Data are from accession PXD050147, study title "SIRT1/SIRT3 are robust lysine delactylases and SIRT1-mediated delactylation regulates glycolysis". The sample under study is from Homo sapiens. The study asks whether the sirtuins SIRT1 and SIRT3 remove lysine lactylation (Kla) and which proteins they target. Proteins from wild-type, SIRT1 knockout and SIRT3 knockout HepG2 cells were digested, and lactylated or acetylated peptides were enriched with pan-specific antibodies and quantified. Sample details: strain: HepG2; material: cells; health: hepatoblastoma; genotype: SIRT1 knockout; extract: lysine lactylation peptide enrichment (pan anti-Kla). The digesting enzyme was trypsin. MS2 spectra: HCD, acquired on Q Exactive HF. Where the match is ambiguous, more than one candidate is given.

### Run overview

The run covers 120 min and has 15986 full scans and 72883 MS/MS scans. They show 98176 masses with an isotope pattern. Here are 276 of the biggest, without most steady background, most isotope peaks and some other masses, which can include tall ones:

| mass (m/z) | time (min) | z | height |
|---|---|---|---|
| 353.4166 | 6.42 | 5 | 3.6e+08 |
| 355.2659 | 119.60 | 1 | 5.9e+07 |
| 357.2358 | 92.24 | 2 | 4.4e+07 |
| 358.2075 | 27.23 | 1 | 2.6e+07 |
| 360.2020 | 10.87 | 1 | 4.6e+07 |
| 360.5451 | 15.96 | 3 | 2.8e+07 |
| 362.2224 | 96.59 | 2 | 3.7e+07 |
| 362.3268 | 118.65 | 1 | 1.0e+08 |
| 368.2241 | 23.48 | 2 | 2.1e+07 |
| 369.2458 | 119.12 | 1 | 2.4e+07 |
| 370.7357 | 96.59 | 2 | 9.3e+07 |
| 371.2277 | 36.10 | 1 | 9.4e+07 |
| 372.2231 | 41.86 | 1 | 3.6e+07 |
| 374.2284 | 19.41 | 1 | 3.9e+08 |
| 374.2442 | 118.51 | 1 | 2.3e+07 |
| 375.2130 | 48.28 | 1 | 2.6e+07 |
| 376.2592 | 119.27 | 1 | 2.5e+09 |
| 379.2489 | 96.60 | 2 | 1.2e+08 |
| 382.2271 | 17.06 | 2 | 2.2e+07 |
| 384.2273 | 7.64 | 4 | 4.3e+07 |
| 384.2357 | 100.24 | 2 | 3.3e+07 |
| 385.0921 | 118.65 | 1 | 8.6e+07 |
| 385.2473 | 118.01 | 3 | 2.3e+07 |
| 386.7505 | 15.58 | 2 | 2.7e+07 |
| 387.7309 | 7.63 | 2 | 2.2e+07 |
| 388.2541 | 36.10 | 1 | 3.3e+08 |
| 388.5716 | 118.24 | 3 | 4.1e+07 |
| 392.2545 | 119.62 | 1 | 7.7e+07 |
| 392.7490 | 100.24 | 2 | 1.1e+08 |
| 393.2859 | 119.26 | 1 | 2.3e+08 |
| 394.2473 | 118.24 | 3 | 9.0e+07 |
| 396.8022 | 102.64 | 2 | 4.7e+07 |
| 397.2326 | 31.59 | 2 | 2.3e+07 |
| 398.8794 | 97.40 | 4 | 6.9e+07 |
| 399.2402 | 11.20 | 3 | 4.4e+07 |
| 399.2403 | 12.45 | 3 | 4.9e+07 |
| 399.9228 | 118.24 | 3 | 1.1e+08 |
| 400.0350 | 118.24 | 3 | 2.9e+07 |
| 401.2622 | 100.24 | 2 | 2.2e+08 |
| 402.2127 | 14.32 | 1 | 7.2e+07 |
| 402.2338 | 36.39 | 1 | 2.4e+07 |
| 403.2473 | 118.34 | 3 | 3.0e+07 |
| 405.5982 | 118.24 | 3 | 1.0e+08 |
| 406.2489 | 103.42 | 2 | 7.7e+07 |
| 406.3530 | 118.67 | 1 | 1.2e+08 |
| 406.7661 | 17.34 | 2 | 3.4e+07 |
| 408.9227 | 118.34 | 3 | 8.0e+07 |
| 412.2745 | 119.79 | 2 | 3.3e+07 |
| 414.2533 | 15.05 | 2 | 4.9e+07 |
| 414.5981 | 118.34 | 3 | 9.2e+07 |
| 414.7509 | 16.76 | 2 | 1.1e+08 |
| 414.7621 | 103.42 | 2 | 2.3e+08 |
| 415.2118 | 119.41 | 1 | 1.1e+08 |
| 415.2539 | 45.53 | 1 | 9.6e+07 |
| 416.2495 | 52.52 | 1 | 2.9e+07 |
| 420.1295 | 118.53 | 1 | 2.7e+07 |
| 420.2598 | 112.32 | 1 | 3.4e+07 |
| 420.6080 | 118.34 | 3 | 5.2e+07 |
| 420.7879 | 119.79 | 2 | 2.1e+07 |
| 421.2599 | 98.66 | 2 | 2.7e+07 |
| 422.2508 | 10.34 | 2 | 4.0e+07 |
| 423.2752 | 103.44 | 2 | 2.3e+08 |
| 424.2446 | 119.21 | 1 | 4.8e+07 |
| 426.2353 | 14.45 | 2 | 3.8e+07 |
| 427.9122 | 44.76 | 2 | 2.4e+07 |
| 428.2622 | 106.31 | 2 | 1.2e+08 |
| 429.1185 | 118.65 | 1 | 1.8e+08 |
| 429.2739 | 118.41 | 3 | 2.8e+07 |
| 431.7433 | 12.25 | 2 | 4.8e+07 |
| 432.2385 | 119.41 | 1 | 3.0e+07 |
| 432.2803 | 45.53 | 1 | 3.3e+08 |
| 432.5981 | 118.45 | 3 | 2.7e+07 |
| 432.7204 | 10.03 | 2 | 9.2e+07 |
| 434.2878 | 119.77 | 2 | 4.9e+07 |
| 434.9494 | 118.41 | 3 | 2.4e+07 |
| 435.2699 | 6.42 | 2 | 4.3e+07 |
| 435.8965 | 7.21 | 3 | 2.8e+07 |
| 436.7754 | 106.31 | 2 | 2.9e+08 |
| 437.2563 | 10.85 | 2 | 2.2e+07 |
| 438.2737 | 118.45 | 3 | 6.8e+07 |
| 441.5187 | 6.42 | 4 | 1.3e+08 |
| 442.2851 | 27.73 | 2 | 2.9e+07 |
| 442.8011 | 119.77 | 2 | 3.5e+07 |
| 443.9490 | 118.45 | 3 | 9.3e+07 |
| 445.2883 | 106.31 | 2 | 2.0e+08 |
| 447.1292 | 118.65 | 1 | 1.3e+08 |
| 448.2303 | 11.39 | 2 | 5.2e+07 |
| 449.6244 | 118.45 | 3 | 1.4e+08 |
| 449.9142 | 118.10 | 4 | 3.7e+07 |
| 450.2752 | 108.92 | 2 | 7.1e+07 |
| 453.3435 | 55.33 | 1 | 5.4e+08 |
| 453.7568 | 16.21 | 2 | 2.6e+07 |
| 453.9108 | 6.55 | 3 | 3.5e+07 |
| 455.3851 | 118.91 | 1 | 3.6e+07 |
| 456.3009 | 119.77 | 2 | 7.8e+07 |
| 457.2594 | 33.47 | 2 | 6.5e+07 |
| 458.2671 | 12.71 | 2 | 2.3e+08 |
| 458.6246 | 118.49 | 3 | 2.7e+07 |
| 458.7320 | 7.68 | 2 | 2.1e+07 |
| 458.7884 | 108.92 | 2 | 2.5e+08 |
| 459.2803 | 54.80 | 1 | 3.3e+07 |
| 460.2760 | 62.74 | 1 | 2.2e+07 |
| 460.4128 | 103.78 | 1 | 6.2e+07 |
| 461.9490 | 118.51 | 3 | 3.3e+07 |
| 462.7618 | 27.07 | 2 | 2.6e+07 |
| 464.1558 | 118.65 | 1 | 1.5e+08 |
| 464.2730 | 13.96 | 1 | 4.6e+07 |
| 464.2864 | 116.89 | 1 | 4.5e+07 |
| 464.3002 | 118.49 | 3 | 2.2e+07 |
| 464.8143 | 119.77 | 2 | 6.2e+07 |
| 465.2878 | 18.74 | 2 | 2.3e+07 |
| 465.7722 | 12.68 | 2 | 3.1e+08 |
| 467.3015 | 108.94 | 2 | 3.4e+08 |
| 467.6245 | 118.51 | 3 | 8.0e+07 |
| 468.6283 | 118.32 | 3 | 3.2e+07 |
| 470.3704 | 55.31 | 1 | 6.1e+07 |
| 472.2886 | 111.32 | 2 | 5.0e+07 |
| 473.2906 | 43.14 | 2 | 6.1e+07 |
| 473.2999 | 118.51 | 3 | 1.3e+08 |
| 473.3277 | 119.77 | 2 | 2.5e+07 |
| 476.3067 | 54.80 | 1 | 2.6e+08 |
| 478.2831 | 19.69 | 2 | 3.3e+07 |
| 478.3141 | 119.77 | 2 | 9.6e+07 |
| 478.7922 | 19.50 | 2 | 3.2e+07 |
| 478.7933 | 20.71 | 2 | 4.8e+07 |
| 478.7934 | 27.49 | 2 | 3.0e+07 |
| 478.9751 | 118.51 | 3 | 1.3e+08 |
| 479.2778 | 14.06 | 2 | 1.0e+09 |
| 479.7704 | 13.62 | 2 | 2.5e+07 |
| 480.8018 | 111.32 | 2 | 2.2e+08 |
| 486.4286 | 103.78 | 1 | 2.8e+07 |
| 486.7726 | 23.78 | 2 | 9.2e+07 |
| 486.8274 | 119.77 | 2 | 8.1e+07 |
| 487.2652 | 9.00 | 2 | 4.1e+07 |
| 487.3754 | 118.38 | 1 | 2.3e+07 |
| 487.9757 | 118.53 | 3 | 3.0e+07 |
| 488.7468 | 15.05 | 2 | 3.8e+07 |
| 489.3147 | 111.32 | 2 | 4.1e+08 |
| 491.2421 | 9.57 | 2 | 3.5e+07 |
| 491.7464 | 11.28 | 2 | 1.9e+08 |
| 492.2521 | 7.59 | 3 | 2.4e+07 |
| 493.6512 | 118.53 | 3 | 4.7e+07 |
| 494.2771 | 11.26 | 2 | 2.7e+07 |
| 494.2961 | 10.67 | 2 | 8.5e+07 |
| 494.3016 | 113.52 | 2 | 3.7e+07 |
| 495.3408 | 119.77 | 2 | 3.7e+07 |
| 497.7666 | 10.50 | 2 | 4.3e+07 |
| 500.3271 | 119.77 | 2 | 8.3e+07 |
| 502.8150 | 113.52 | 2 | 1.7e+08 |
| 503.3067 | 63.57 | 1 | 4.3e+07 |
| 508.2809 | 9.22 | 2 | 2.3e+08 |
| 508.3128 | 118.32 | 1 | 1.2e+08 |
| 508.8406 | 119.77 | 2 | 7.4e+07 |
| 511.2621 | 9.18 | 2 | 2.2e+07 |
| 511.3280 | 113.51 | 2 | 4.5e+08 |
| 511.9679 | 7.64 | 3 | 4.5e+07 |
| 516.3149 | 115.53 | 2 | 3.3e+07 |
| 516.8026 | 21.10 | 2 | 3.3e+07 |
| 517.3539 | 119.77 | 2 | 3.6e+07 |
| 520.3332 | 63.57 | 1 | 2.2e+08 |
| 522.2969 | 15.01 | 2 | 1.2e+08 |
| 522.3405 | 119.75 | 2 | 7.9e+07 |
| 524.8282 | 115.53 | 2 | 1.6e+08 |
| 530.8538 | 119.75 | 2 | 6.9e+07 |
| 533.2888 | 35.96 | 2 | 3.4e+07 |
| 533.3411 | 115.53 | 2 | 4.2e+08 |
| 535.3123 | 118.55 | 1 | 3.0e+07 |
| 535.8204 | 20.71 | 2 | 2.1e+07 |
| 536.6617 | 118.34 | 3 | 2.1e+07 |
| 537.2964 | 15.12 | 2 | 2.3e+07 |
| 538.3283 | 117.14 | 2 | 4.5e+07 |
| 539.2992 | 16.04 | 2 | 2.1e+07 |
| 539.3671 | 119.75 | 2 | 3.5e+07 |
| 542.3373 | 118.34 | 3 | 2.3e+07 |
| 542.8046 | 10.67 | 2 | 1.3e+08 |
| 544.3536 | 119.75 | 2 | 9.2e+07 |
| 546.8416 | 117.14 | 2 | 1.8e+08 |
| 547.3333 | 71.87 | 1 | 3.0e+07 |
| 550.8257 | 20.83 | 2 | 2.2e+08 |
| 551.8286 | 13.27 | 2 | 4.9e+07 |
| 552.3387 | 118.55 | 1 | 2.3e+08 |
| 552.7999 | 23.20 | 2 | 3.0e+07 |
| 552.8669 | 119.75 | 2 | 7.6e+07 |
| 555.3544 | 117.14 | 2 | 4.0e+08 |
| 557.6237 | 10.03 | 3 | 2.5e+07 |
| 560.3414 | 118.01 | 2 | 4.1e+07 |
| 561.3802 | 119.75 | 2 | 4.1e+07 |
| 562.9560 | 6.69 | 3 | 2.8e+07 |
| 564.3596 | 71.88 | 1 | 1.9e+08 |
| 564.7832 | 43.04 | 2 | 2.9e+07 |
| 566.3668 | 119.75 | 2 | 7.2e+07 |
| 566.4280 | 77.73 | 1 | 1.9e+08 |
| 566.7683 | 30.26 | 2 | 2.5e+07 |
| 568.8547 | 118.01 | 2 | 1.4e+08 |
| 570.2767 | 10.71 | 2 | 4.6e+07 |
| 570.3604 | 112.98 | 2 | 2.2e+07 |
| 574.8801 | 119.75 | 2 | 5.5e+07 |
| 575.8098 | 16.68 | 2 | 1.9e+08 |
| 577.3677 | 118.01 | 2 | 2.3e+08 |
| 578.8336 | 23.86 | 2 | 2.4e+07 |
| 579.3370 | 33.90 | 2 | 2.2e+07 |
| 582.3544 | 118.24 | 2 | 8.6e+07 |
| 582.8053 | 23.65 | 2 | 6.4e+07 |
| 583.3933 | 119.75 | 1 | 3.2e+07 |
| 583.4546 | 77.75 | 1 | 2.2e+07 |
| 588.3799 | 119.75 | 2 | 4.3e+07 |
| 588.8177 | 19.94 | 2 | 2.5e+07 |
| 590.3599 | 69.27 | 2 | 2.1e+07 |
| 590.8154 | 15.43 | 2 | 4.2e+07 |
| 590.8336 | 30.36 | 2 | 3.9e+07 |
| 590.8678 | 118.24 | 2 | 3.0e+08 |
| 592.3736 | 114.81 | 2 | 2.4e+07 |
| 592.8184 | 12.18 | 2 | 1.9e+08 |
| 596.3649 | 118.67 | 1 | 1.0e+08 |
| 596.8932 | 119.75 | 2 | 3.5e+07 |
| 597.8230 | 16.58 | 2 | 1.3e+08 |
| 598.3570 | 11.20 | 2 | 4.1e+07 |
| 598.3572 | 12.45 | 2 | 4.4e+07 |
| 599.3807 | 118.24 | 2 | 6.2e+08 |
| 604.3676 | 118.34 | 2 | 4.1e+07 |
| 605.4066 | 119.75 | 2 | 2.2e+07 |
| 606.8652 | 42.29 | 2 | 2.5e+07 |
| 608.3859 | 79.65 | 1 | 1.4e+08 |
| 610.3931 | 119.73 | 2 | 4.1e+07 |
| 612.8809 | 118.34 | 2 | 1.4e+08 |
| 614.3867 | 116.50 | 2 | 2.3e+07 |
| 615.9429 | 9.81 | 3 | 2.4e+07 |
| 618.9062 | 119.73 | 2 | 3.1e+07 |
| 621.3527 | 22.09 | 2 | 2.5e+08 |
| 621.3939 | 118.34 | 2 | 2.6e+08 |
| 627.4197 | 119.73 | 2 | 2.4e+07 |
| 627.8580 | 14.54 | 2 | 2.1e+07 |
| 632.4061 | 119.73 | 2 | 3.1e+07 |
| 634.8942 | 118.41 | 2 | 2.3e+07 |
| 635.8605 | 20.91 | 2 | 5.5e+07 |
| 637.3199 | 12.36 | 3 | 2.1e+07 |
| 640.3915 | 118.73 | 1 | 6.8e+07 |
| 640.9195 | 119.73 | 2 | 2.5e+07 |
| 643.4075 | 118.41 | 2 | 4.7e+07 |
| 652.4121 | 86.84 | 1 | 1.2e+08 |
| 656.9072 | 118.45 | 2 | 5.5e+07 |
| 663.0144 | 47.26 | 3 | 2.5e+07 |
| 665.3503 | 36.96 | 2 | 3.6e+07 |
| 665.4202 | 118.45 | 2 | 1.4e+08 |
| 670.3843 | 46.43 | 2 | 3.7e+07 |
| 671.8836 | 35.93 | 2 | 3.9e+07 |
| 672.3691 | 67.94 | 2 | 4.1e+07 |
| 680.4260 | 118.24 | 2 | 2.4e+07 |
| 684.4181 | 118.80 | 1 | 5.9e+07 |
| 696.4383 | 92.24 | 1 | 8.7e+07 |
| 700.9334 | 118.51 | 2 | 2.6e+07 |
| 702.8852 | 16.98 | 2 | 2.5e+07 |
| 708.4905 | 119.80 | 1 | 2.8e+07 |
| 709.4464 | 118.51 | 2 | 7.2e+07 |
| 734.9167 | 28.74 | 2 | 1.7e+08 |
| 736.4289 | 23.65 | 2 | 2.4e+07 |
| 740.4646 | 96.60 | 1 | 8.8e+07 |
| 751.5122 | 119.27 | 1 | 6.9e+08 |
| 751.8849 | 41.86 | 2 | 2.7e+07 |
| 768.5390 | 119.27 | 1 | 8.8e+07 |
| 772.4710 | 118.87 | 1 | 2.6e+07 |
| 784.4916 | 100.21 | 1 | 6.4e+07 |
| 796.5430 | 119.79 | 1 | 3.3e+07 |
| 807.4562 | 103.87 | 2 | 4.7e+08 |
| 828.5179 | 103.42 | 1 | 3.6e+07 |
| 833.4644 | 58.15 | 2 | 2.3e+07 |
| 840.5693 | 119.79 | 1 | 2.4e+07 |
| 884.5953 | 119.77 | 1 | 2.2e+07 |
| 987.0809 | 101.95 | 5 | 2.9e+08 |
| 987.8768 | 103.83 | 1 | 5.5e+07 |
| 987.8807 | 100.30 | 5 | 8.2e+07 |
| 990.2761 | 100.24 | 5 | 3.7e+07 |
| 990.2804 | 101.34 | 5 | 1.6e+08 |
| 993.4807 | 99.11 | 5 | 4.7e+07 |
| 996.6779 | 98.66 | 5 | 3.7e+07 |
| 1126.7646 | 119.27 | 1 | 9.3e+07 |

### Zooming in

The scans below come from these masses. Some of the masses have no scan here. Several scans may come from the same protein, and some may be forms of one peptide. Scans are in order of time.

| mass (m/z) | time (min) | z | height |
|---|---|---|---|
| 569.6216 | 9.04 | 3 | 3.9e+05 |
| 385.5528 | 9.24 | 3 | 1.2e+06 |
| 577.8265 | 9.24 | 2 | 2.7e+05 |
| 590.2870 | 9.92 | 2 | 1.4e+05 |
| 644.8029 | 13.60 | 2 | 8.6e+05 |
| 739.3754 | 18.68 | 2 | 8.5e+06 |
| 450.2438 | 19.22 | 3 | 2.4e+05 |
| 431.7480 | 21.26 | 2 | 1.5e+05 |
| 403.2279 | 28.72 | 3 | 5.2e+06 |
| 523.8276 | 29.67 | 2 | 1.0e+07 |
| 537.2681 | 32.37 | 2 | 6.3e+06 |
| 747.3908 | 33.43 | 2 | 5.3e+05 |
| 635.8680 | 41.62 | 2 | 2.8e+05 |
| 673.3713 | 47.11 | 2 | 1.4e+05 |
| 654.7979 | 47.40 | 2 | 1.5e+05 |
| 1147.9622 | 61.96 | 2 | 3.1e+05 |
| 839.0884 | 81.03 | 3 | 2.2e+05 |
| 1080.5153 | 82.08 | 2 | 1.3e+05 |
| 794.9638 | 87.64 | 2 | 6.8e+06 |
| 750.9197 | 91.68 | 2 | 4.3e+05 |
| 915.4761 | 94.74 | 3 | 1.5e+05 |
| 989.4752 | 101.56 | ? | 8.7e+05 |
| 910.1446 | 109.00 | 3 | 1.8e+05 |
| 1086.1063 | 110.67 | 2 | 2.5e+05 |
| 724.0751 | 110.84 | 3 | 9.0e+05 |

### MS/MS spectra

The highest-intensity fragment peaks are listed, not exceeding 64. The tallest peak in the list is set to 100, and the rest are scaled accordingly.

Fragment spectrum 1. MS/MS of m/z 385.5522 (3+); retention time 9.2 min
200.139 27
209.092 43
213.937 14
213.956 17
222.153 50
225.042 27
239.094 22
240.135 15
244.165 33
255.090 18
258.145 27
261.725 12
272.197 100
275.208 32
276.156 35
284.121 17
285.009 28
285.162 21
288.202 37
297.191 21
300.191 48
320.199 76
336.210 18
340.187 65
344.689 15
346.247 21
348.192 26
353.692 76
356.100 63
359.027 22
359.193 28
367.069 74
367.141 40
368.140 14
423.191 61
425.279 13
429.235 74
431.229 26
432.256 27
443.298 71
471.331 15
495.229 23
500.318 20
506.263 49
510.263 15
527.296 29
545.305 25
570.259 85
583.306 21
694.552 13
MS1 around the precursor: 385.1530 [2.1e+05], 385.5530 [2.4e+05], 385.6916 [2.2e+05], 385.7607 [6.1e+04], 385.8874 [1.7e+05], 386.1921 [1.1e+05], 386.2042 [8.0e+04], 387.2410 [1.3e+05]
Match: K[Lactyl]VEPGEPAKK (fairly high, 90%)
Protein: UPF0690 protein C1orf52 (C1orf52, Q8N6N3)
Peak annotations: y4++ = 222.153, a2+ = 272.197, y2+ = 275.208, internal PAK = 297.191, b2+ = 300.191, y3+ = 346.247, b3+ = 429.235, y4+ = 443.298, b5+ = 583.306

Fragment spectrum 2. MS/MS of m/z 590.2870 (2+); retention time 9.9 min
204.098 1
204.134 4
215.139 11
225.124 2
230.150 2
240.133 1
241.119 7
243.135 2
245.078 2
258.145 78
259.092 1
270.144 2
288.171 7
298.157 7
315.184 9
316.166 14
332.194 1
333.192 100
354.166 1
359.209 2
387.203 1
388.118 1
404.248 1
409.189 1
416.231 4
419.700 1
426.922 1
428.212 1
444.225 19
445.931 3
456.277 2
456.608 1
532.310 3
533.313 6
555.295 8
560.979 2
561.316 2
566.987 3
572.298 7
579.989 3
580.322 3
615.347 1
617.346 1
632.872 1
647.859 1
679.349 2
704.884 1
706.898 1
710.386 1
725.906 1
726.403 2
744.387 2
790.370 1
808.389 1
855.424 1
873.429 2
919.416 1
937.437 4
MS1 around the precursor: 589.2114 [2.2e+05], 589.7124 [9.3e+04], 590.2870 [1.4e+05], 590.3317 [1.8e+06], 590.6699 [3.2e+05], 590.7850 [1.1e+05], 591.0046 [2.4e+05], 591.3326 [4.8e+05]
Match: EIEEM[Oxidation]K[Lactyl]QGK (medium, 75%) or something else (very low, 25%)
Protein: Probable ATP-dependent RNA helicase DDX46 (DDX46, Q7L014), if the peptide is right
Peak annotations: y2+ = 204.134, a2+ = 215.139, b2-H2O+ = 225.124, b2+ = 243.135, y4-NH3++ = 258.145, y3+ = 332.194, b3-H2O+ = 354.166, y4+ = 532.310, y5-CH4SO+ = 615.347, y5+ = 679.349, y6-CH4SO+ = 744.387, y6-H2O+ = 790.370, y6+ = 808.389, y7-H2O+ = 919.416, y7+ = 937.437

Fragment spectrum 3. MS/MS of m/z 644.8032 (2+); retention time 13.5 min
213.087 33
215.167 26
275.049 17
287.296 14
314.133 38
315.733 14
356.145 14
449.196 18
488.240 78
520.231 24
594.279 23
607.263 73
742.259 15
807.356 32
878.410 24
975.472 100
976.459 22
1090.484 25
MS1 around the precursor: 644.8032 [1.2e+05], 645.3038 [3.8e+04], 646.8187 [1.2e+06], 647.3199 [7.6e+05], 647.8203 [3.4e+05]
Match: TPDPAK[Lactyl]SAGGC[Carbamidomethyl]R (fairly high, 90%)
Protein: UPF0690 protein C1orf52 (C1orf52, Q8N6N3)
Peak annotations: internal PD = 213.087, b3+ = 314.133, y4+ = 449.196, y9++ = 488.240, y5+ = 520.231, y11++ = 594.279, y6+ = 607.263, y8+ = 878.410, y9+ = 975.472, y10+ = 1090.484

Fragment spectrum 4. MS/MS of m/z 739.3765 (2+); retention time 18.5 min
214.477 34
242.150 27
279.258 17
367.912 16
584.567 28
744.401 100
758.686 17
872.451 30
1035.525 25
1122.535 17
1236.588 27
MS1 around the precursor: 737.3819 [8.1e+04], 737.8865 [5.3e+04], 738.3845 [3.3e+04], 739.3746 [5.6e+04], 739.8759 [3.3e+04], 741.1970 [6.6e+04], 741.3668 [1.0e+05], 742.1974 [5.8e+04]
Match: LQNSYQPTNK[Lactyl]GR (low, 40%) or something else (low, 60%)
Protein: Probable ATP-dependent RNA helicase DDX46 (DDX46, Q7L014), if the peptide is right
Peak annotations: b2+ = 242.150, y6+ = 744.401, y7+ = 872.451, y8+ = 1035.525, y9+ = 1122.535, y10+ = 1236.588

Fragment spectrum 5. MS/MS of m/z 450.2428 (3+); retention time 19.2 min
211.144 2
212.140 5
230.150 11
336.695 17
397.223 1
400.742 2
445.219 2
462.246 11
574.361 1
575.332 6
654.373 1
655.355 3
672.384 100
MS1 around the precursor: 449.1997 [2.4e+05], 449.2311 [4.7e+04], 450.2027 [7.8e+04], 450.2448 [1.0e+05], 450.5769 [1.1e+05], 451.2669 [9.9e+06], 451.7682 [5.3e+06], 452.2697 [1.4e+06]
Match: K[Lactyl]AM[Oxidation]ENIGELKK (very low, 30%) or IPAGSFSNLDSLK (very low, 30%) or something else (low, 40%)
The fragments do not clearly separate these candidates.
Protein: Probable ATP-dependent RNA helicase DDX46 (DDX46, Q7L014), if the peptide is right
Peak annotations under the best match: y5+ = 574.361

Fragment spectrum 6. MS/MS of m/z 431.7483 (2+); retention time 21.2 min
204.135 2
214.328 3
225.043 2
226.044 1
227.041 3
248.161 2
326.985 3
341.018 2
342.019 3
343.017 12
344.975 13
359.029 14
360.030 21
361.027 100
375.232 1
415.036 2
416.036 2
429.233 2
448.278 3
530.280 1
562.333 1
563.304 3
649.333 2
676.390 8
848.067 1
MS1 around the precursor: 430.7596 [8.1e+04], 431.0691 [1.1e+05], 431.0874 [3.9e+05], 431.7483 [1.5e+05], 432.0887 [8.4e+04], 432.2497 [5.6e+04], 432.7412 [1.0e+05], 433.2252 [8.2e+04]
Match: SVLDK[Lactyl]TK (low, 40%) or something else (low, 60%)
Protein: Protein PRRC1 (PRRC1, Q96M27), if the peptide is right
Peak annotations: y2+ = 248.161, y3+ = 448.278, y4+ = 563.304, y5+ = 676.390

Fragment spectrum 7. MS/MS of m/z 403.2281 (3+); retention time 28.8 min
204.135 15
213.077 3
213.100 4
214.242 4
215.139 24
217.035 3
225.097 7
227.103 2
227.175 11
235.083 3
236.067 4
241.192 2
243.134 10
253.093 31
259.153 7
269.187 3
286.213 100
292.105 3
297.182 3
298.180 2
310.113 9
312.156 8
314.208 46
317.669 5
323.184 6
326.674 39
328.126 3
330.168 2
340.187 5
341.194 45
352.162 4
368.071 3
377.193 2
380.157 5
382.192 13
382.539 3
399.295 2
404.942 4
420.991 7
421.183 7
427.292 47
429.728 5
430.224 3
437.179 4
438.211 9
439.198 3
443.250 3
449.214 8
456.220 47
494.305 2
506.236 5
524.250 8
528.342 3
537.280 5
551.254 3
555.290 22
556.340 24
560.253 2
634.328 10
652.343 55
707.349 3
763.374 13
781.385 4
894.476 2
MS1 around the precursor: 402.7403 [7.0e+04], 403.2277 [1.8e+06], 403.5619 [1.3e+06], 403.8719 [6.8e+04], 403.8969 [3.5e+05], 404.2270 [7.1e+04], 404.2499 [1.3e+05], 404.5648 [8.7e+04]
Match: K[Lactyl]LLEPVDHGK (medium, 75%) or something else (very low, 25%)
Protein: Probable ATP-dependent RNA helicase DDX46 (DDX46, Q7L014), if the peptide is right
Peak annotations: y2+ = 204.135, internal LE-CO = 215.139, internal DH-CO = 225.097, internal EP = 227.103, internal LL = 227.175, internal LE = 243.134, internal DH = 253.093, a2+ = 286.213, b2-NH3+ = 297.182, internal DHG = 310.113, internal PVD = 312.156, b2+ = 314.208, y6-H2O++ = 317.669, y3-H2O+ = 323.184, y6++ = 326.674, internal LEP = 340.187, y3+ = 341.194, internal VDH = 352.162, y7-H2O++ = 382.192, a3+ = 399.295, b3+ = 427.292, y4-H2O+ = 438.211, y4-NH3+ = 439.198, internal PVDH = 449.214, y4+ = 456.220, internal PVDHG = 506.236, a4+ = 528.342, y5-H2O+ = 537.280, y5+ = 555.290, b4+ = 556.340, y6-H2O+ = 634.328, y6+ = 652.343, y7-H2O+ = 763.374, y7+ = 781.385, y8+ = 894.476

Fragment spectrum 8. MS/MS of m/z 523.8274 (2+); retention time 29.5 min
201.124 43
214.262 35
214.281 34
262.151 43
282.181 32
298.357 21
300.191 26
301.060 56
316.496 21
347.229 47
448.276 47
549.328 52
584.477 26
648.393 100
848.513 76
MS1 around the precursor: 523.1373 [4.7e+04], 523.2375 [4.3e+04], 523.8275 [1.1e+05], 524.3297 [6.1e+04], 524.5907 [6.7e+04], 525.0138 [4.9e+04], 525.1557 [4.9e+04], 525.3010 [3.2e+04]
Match: VVTVVTTK[Lactyl]K (low, 60%) or VVTVVTTKK[Lactyl] (very low, 10%) or something else (very low, 30%)
Localization is not certain.
Protein: Probable ATP-dependent RNA helicase DDX46 (DDX46, Q7L014), if the peptide is right
Peak annotations under the best match: internal VT = 201.124, b3-H2O+ = 282.181, b3+ = 300.191, y2+ = 347.229, y3+ = 448.276, y4+ = 549.328, y5+ = 648.393, y7+ = 848.513

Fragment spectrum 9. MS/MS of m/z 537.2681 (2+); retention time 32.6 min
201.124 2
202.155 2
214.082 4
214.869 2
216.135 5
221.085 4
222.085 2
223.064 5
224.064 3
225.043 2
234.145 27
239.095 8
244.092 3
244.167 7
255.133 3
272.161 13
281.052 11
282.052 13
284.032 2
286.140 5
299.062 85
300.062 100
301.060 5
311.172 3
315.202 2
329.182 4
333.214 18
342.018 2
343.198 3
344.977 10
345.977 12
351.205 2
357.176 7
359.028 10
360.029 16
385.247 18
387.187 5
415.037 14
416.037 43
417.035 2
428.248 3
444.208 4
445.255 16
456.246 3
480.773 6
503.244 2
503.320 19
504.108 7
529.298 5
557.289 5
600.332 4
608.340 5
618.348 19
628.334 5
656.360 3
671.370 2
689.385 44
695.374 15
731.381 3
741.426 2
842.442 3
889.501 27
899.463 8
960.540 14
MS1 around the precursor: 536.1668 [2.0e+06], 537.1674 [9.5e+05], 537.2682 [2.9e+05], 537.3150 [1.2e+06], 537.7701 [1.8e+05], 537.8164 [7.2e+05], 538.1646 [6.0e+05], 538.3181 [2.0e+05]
Match: SSGFSGK[Lactyl]GFK (very low, 35%) or something else (medium, 65%)
Protein: Probable ATP-dependent RNA helicase DDX46 (DDX46, Q7L014), if the peptide is right
Peak annotations: b3-H2O+ = 214.082, y3+ = 351.205, y5+ = 608.340, y6+ = 695.374, y7+ = 842.442, y8+ = 899.463

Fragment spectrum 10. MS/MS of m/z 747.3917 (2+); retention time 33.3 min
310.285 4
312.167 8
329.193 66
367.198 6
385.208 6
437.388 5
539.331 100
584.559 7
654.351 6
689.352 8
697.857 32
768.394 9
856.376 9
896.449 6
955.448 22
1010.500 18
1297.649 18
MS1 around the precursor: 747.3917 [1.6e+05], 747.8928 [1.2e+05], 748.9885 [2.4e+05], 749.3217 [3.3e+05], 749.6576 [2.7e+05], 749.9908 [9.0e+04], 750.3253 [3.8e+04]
Match: VPSK[Lactyl]NQNDPLPGR (medium, 70%) or something else (very low, 30%)
Protein: Cold shock domain-containing protein E1 (CSDE1, O75534), if the peptide is right
Peak annotations: y3-NH3+ = 312.167, y3+ = 329.193, internal PSK[Lactyl]-H2O = 367.198, internal PSK[Lactyl] = 385.208, y5+ = 539.331, y6+ = 654.351, y12++ = 697.857, y7+ = 768.394, y8+ = 896.449, b8+ = 955.448, y9+ = 1010.500, y11+ = 1297.649

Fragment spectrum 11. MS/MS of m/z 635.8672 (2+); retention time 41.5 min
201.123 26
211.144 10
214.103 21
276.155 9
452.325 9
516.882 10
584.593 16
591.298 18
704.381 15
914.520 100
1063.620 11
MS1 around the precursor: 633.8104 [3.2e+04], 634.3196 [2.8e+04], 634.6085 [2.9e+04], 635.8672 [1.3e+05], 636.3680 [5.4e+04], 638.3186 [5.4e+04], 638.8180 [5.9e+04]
Match: DIKPIIK[Lactyl]DEK (low, 40%) or something else (low, 60%)
Protein: Scaffold attachment factor B2 (SAFB2, Q14151), if the peptide is right
Peak annotations: a2+ = 201.123, internal PI = 211.144, y2+ = 276.155, internal IKPI = 452.325, y4+ = 591.298, y5+ = 704.381, y7+ = 914.520

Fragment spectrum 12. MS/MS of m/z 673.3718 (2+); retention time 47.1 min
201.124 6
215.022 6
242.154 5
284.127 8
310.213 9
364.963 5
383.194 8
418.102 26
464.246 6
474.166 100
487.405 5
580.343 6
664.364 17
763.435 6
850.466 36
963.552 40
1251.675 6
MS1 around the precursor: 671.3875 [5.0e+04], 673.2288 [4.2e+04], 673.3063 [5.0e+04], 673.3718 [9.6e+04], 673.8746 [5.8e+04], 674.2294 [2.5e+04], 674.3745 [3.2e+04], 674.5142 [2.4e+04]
Match: GEPVISVK[Lactyl]TTSR (fairly high, 90%)
Protein: Scaffold attachment factor B2 (SAFB2, Q14151)
Peak annotations: internal IS = 201.124, b3+ = 284.127, internal PVI = 310.213, b4+ = 383.194, y4+ = 464.246, y10++ = 580.343, y5+ = 664.364, y6+ = 763.435, y7+ = 850.466, y8+ = 963.552

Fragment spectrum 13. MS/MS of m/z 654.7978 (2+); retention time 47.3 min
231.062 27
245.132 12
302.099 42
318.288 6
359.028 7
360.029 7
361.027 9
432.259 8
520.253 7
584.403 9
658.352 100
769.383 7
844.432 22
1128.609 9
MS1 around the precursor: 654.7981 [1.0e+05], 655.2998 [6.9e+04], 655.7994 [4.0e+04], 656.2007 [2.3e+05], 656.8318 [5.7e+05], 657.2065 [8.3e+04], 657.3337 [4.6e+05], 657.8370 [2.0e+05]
Match: DDAYWPEGK[Lactyl]R (fairly high, 85%) or something else (very low, 15%)
Protein: Scaffold attachment factor B2 (SAFB2, Q14151)
Peak annotations: b2+ = 231.062, b3+ = 302.099, y3+ = 432.259, y5+ = 658.352, y6+ = 844.432

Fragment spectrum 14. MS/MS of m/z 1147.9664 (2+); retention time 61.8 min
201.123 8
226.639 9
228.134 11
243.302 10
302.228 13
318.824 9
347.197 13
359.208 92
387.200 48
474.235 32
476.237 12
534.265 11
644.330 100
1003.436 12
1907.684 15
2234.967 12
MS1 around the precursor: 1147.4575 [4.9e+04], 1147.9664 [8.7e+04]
Match: K[Lactyl]WSLEDDDDDEDDPAEAEK at M+1 (low, 40%) or something else (low, 60%)
Protein: Probable ATP-dependent RNA helicase DDX46 (DDX46, Q7L014), if the peptide is right
Peak annotations: internal SL = 201.123, y3+ = 347.197, a2+ = 359.208, b2+ = 387.200, b3+ = 474.235, y4+ = 476.237, y6+ = 644.330, y9+ = 1003.436, y17+ = 1907.684

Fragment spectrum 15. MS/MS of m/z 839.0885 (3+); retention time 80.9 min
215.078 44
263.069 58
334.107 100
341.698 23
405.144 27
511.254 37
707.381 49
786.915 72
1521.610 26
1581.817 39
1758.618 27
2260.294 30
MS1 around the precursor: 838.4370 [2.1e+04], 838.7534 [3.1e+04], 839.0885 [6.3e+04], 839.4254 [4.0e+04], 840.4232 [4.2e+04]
Match: DM[Oxidation]AAPGTSSVPAPTAGNAEK[Lactyl]LEIAK at M+1 (very low, 25%) or DM[Oxidation]AAPGTSSVPAPTAGNAEKLEIAK[Lactyl] at M+1 (very low, 15%) or something else (low, 60%)
Localization is not certain.
Protein: Probable ATP-dependent RNA helicase DDX46 (DDX46, Q7L014), if the peptide is right
Peak annotations under the best match: b2+ = 263.069, b3+ = 334.107, b4+ = 405.144, y13++ = 707.381

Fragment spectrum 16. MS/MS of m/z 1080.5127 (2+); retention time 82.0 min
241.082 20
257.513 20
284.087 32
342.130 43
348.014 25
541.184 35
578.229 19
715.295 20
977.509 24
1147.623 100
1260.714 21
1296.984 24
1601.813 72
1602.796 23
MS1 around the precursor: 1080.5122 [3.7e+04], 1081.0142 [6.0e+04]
Match: EEGQDPDEIGIELEATSK[Lactyl]K (very low, 35%) or something else (medium, 65%)
Protein: Scaffold attachment factor B2 (SAFB2, Q14151), if the peptide is right
Peak annotations: b2-H2O+ = 241.082, internal PDE = 342.130, b5-H2O+ = 541.184, y8+ = 977.509, y10+ = 1147.623, y11+ = 1260.714, y14+ = 1601.813

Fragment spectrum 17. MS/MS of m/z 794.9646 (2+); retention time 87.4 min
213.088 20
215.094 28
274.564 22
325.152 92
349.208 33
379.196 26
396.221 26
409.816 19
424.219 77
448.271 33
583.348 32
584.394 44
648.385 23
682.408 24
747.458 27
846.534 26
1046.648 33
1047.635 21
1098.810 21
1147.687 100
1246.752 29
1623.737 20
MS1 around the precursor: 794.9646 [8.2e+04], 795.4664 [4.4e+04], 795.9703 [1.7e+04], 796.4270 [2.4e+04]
Match: SGPTVTK[Lactyl]VVTVVTTK (medium, 75%) or something else (very low, 25%)
Protein: Probable ATP-dependent RNA helicase DDX46 (DDX46, Q7L014), if the peptide is right
Peak annotations: b4-H2O+ = 325.152, y3+ = 349.208, b5-H2O+ = 424.219, y4+ = 448.271, y6+ = 648.385, y7+ = 747.458, y8+ = 846.534, y9+ = 1046.648, y10+ = 1147.687, y11+ = 1246.752

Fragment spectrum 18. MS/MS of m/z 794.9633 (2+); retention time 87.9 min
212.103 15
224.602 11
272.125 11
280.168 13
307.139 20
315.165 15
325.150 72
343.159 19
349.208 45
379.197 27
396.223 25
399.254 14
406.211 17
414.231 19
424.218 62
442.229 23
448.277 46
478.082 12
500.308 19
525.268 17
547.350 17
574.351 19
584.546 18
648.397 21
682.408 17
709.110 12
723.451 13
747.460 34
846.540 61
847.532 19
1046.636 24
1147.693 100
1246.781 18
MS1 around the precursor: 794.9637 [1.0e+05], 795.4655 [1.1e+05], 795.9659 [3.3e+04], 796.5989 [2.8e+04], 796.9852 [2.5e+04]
Match: SGPTVTK[Lactyl]VVTVVTTK (medium, 75%) or something else (very low, 25%)
Protein: Probable ATP-dependent RNA helicase DDX46 (DDX46, Q7L014), if the peptide is right
Peak annotations: a4+ = 315.165, b4-H2O+ = 325.150, b4+ = 343.159, y3+ = 349.208, b5-H2O+ = 424.218, b5+ = 442.229, y4+ = 448.277, internal VTK[Lactyl]V = 500.308, b6-H2O+ = 525.268, y5+ = 547.350, y10++ = 574.351, y6+ = 648.397, y7+ = 747.460, y8+ = 846.540, y9+ = 1046.636, y10+ = 1147.693, y11+ = 1246.781

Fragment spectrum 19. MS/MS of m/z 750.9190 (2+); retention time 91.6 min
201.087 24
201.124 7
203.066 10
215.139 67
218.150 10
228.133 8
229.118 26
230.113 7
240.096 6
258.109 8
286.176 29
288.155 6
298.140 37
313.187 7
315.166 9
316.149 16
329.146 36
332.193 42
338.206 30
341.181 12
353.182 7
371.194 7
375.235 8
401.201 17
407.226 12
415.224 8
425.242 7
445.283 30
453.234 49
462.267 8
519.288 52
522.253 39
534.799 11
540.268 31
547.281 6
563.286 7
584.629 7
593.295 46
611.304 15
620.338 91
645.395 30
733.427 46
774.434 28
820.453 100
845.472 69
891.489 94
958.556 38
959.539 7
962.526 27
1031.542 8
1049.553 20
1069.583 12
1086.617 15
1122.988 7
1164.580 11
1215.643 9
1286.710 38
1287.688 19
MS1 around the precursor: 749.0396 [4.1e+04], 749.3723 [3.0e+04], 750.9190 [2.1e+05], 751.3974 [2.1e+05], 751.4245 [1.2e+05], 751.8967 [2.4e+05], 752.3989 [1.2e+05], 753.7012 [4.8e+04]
Match: TIAEQLAEK[Lactyl]INAK (medium, 75%) or something else (very low, 25%)
Protein: Probable ATP-dependent RNA helicase DDX46 (DDX46, Q7L014), if the peptide is right
Peak annotations: y2-NH3+ = 201.124, b2+ = 215.139, y2+ = 218.150, b3+ = 286.176, internal QLA = 313.187, y3-NH3+ = 315.166, internal AEQ = 329.146, y3+ = 332.193, internal EQL-H2O = 353.182, internal EQL = 371.194, internal AEK[Lactyl] = 401.201, b4+ = 415.224, y4+ = 445.283, y9-H2O++ = 534.799, y5+ = 645.395, y6+ = 774.434, y7+ = 845.472, y8+ = 958.556, y9-NH3+ = 1069.583, y9+ = 1086.617, y10+ = 1215.643, y11+ = 1286.710

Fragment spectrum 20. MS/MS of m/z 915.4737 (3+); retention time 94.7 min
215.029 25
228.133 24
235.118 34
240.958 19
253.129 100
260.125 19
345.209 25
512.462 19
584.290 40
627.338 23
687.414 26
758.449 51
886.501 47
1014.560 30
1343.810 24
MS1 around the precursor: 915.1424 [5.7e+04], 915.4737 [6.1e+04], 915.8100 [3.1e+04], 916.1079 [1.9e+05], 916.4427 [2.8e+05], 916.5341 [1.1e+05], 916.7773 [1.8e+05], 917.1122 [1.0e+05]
Match: INAQK[Lactyl]NLGIESQDVM[Oxidation]QQATNAILR at M+1 (very low, 35%) or something else (medium, 65%)
Protein: Probable ATP-dependent RNA helicase DDX46 (DDX46, Q7L014), if the peptide is right
Peak annotations: b2+ = 228.133, b5+ = 627.338, y6+ = 687.414, y7+ = 758.449, y8+ = 886.501, y9+ = 1014.560

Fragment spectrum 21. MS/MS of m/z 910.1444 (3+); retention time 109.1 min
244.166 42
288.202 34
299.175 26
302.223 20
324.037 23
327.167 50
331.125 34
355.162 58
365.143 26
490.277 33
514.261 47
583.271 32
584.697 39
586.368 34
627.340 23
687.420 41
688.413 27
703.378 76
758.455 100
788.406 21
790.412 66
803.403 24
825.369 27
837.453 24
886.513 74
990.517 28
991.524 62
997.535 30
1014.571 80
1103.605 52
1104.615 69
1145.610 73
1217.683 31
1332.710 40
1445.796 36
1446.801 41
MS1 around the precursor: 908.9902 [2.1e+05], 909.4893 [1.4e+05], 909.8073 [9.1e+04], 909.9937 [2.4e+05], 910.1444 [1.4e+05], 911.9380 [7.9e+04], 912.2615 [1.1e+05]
Match: INAQK[Lactyl]NLGIESQDVMQQATNAILR at M+1 (low, 40%) or something else (low, 60%)
Protein: Probable ATP-dependent RNA helicase DDX46 (DDX46, Q7L014), if the peptide is right
Peak annotations: y2+ = 288.202, b3+ = 299.175, internal SQD = 331.125, internal NAQK[Lactyl] = 514.261, y5+ = 586.368, b5+ = 627.340, y6+ = 687.420, y7+ = 758.455, b7-NH3+ = 837.453, y8+ = 886.513, y9-NH3+ = 997.535, y9+ = 1014.571, y10+ = 1145.610

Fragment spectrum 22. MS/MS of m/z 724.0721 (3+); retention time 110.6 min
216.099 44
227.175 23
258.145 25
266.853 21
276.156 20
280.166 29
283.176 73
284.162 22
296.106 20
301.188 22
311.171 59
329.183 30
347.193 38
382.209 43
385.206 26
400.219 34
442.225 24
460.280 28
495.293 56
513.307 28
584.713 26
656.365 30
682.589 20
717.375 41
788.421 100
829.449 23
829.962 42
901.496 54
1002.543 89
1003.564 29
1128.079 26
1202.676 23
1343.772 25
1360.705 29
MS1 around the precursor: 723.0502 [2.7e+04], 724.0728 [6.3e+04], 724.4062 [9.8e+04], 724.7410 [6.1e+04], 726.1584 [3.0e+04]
Match: GGTILAPTVSAK[Lactyl]TIAEQLAEK (medium, 75%) or something else (very low, 25%)
Protein: Probable ATP-dependent RNA helicase DDX46 (DDX46, Q7L014), if the peptide is right
Peak annotations: b3+ = 216.099, internal IL = 227.175, y2-H2O+ = 258.145, y2+ = 276.156, a4+ = 301.188, b4-H2O+ = 311.171, b4+ = 329.183, y3+ = 347.193, y4+ = 460.280, b6-H2O+ = 495.293, b6+ = 513.307, internal PTVSAK[Lactyl] = 656.365, y6+ = 717.375, y7+ = 788.421, y15++ = 829.449, y8+ = 901.496, y9+ = 1002.543, b20-H2O++ = 1003.564, y10+ = 1202.676, y12+ = 1360.705

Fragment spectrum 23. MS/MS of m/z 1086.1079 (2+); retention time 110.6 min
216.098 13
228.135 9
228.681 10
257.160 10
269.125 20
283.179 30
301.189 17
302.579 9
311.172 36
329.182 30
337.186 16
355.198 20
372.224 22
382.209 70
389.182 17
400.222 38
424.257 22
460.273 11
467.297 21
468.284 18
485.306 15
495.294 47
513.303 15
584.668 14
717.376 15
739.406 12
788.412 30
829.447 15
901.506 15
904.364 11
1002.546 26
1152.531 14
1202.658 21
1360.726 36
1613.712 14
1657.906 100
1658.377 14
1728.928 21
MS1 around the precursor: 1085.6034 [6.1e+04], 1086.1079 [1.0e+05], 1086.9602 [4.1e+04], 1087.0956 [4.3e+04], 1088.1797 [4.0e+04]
Match: GGTILAPTVSAK[Lactyl]TIAEQLAEK at M+1 (fairly high, 90%)
Protein: Probable ATP-dependent RNA helicase DDX46 (DDX46, Q7L014)
Peak annotations: b3+ = 216.098, a4+ = 301.189, b4-H2O+ = 311.172, b4+ = 329.182, b5-H2O+ = 424.257, y4+ = 460.273, a6+ = 485.306, b6-H2O+ = 495.294, b6+ = 513.303, y6+ = 717.376, y7+ = 788.412, y15++ = 829.447, y8+ = 901.506, y9+ = 1002.546, y10+ = 1202.658, y12+ = 1360.726, y15+ = 1657.906, y16+ = 1728.928

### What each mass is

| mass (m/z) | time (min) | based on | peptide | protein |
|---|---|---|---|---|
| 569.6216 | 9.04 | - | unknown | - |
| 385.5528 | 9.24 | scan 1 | K[Lactyl]VEPGEPAKK | C1orf52 |
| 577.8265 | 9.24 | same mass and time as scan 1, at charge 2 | K[Lactyl]VEPGEPAKK | C1orf52 |
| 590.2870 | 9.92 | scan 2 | EIEEM[Oxidation]K[Lactyl]QGK (uncertain) | DDX46, if the peptide is right |
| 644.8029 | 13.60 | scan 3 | TPDPAK[Lactyl]SAGGC[Carbamidomethyl]R | C1orf52 |
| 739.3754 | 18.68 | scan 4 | LQNSYQPTNK[Lactyl]GR (only a guess) | DDX46, if the peptide is right |
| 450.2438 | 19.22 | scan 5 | K[Lactyl]AM[Oxidation]ENIGELKK (only a guess) | DDX46, if the peptide is right |
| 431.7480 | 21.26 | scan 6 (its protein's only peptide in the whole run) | SVLDK[Lactyl]TK (only a guess) | PRRC1, if the peptide is right (rests on one peptide) |
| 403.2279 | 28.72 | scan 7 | K[Lactyl]LLEPVDHGK (uncertain) | DDX46, if the peptide is right |
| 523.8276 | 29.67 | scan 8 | VVTVVTTK[Lactyl]K (uncertain) | DDX46, if the peptide is right |
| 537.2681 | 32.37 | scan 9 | SSGFSGK[Lactyl]GFK (only a guess) | DDX46, if the peptide is right |
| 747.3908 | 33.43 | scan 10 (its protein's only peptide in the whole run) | VPSK[Lactyl]NQNDPLPGR (uncertain) | CSDE1, if the peptide is right (rests on one peptide) |
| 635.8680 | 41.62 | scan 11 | DIKPIIK[Lactyl]DEK (only a guess) | SAFB2, if the peptide is right |
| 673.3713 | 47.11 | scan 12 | GEPVISVK[Lactyl]TTSR | SAFB2 |
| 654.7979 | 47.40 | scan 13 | DDAYWPEGK[Lactyl]R | SAFB2 |
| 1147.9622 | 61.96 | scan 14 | K[Lactyl]WSLEDDDDDEDDPAEAEK at M+1 (only a guess) | DDX46, if the peptide is right |
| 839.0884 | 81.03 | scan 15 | DM[Oxidation]AAPGTSSVPAPTAGNAEK[Lactyl]LEIAK at M+1 (only a guess) | DDX46, if the peptide is right |
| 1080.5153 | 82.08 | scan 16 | EEGQDPDEIGIELEATSK[Lactyl]K (only a guess) | SAFB2, if the peptide is right |
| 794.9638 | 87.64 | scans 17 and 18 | SGPTVTK[Lactyl]VVTVVTTK (uncertain) | DDX46, if the peptide is right |
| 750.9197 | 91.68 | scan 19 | TIAEQLAEK[Lactyl]INAK (uncertain) | DDX46, if the peptide is right |
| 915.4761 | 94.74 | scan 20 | INAQK[Lactyl]NLGIESQDVM[Oxidation]QQATNAILR at M+1 (only a guess) | DDX46, if the peptide is right |
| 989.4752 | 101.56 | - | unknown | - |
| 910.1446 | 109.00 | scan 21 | INAQK[Lactyl]NLGIESQDVMQQATNAILR at M+1 (only a guess) | DDX46, if the peptide is right |
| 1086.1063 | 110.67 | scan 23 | GGTILAPTVSAK[Lactyl]TIAEQLAEK at M+1 | DDX46 |
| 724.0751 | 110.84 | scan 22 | GGTILAPTVSAK[Lactyl]TIAEQLAEK (uncertain) | DDX46, if the peptide is right |

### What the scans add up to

- Scans 1 and 3: 2 peptides of UPF0690 protein C1orf52 (C1orf52, Q8N6N3). These scans cover residues 38-49 and 171-180 of its 182 residues.
- Scans 12 and 13: 2 peptides of Scaffold attachment factor B2 (SAFB2, Q14151). These scans cover residues 579-590 and 738-747 of its 953 residues. Scans 11 and 16 may belong here too.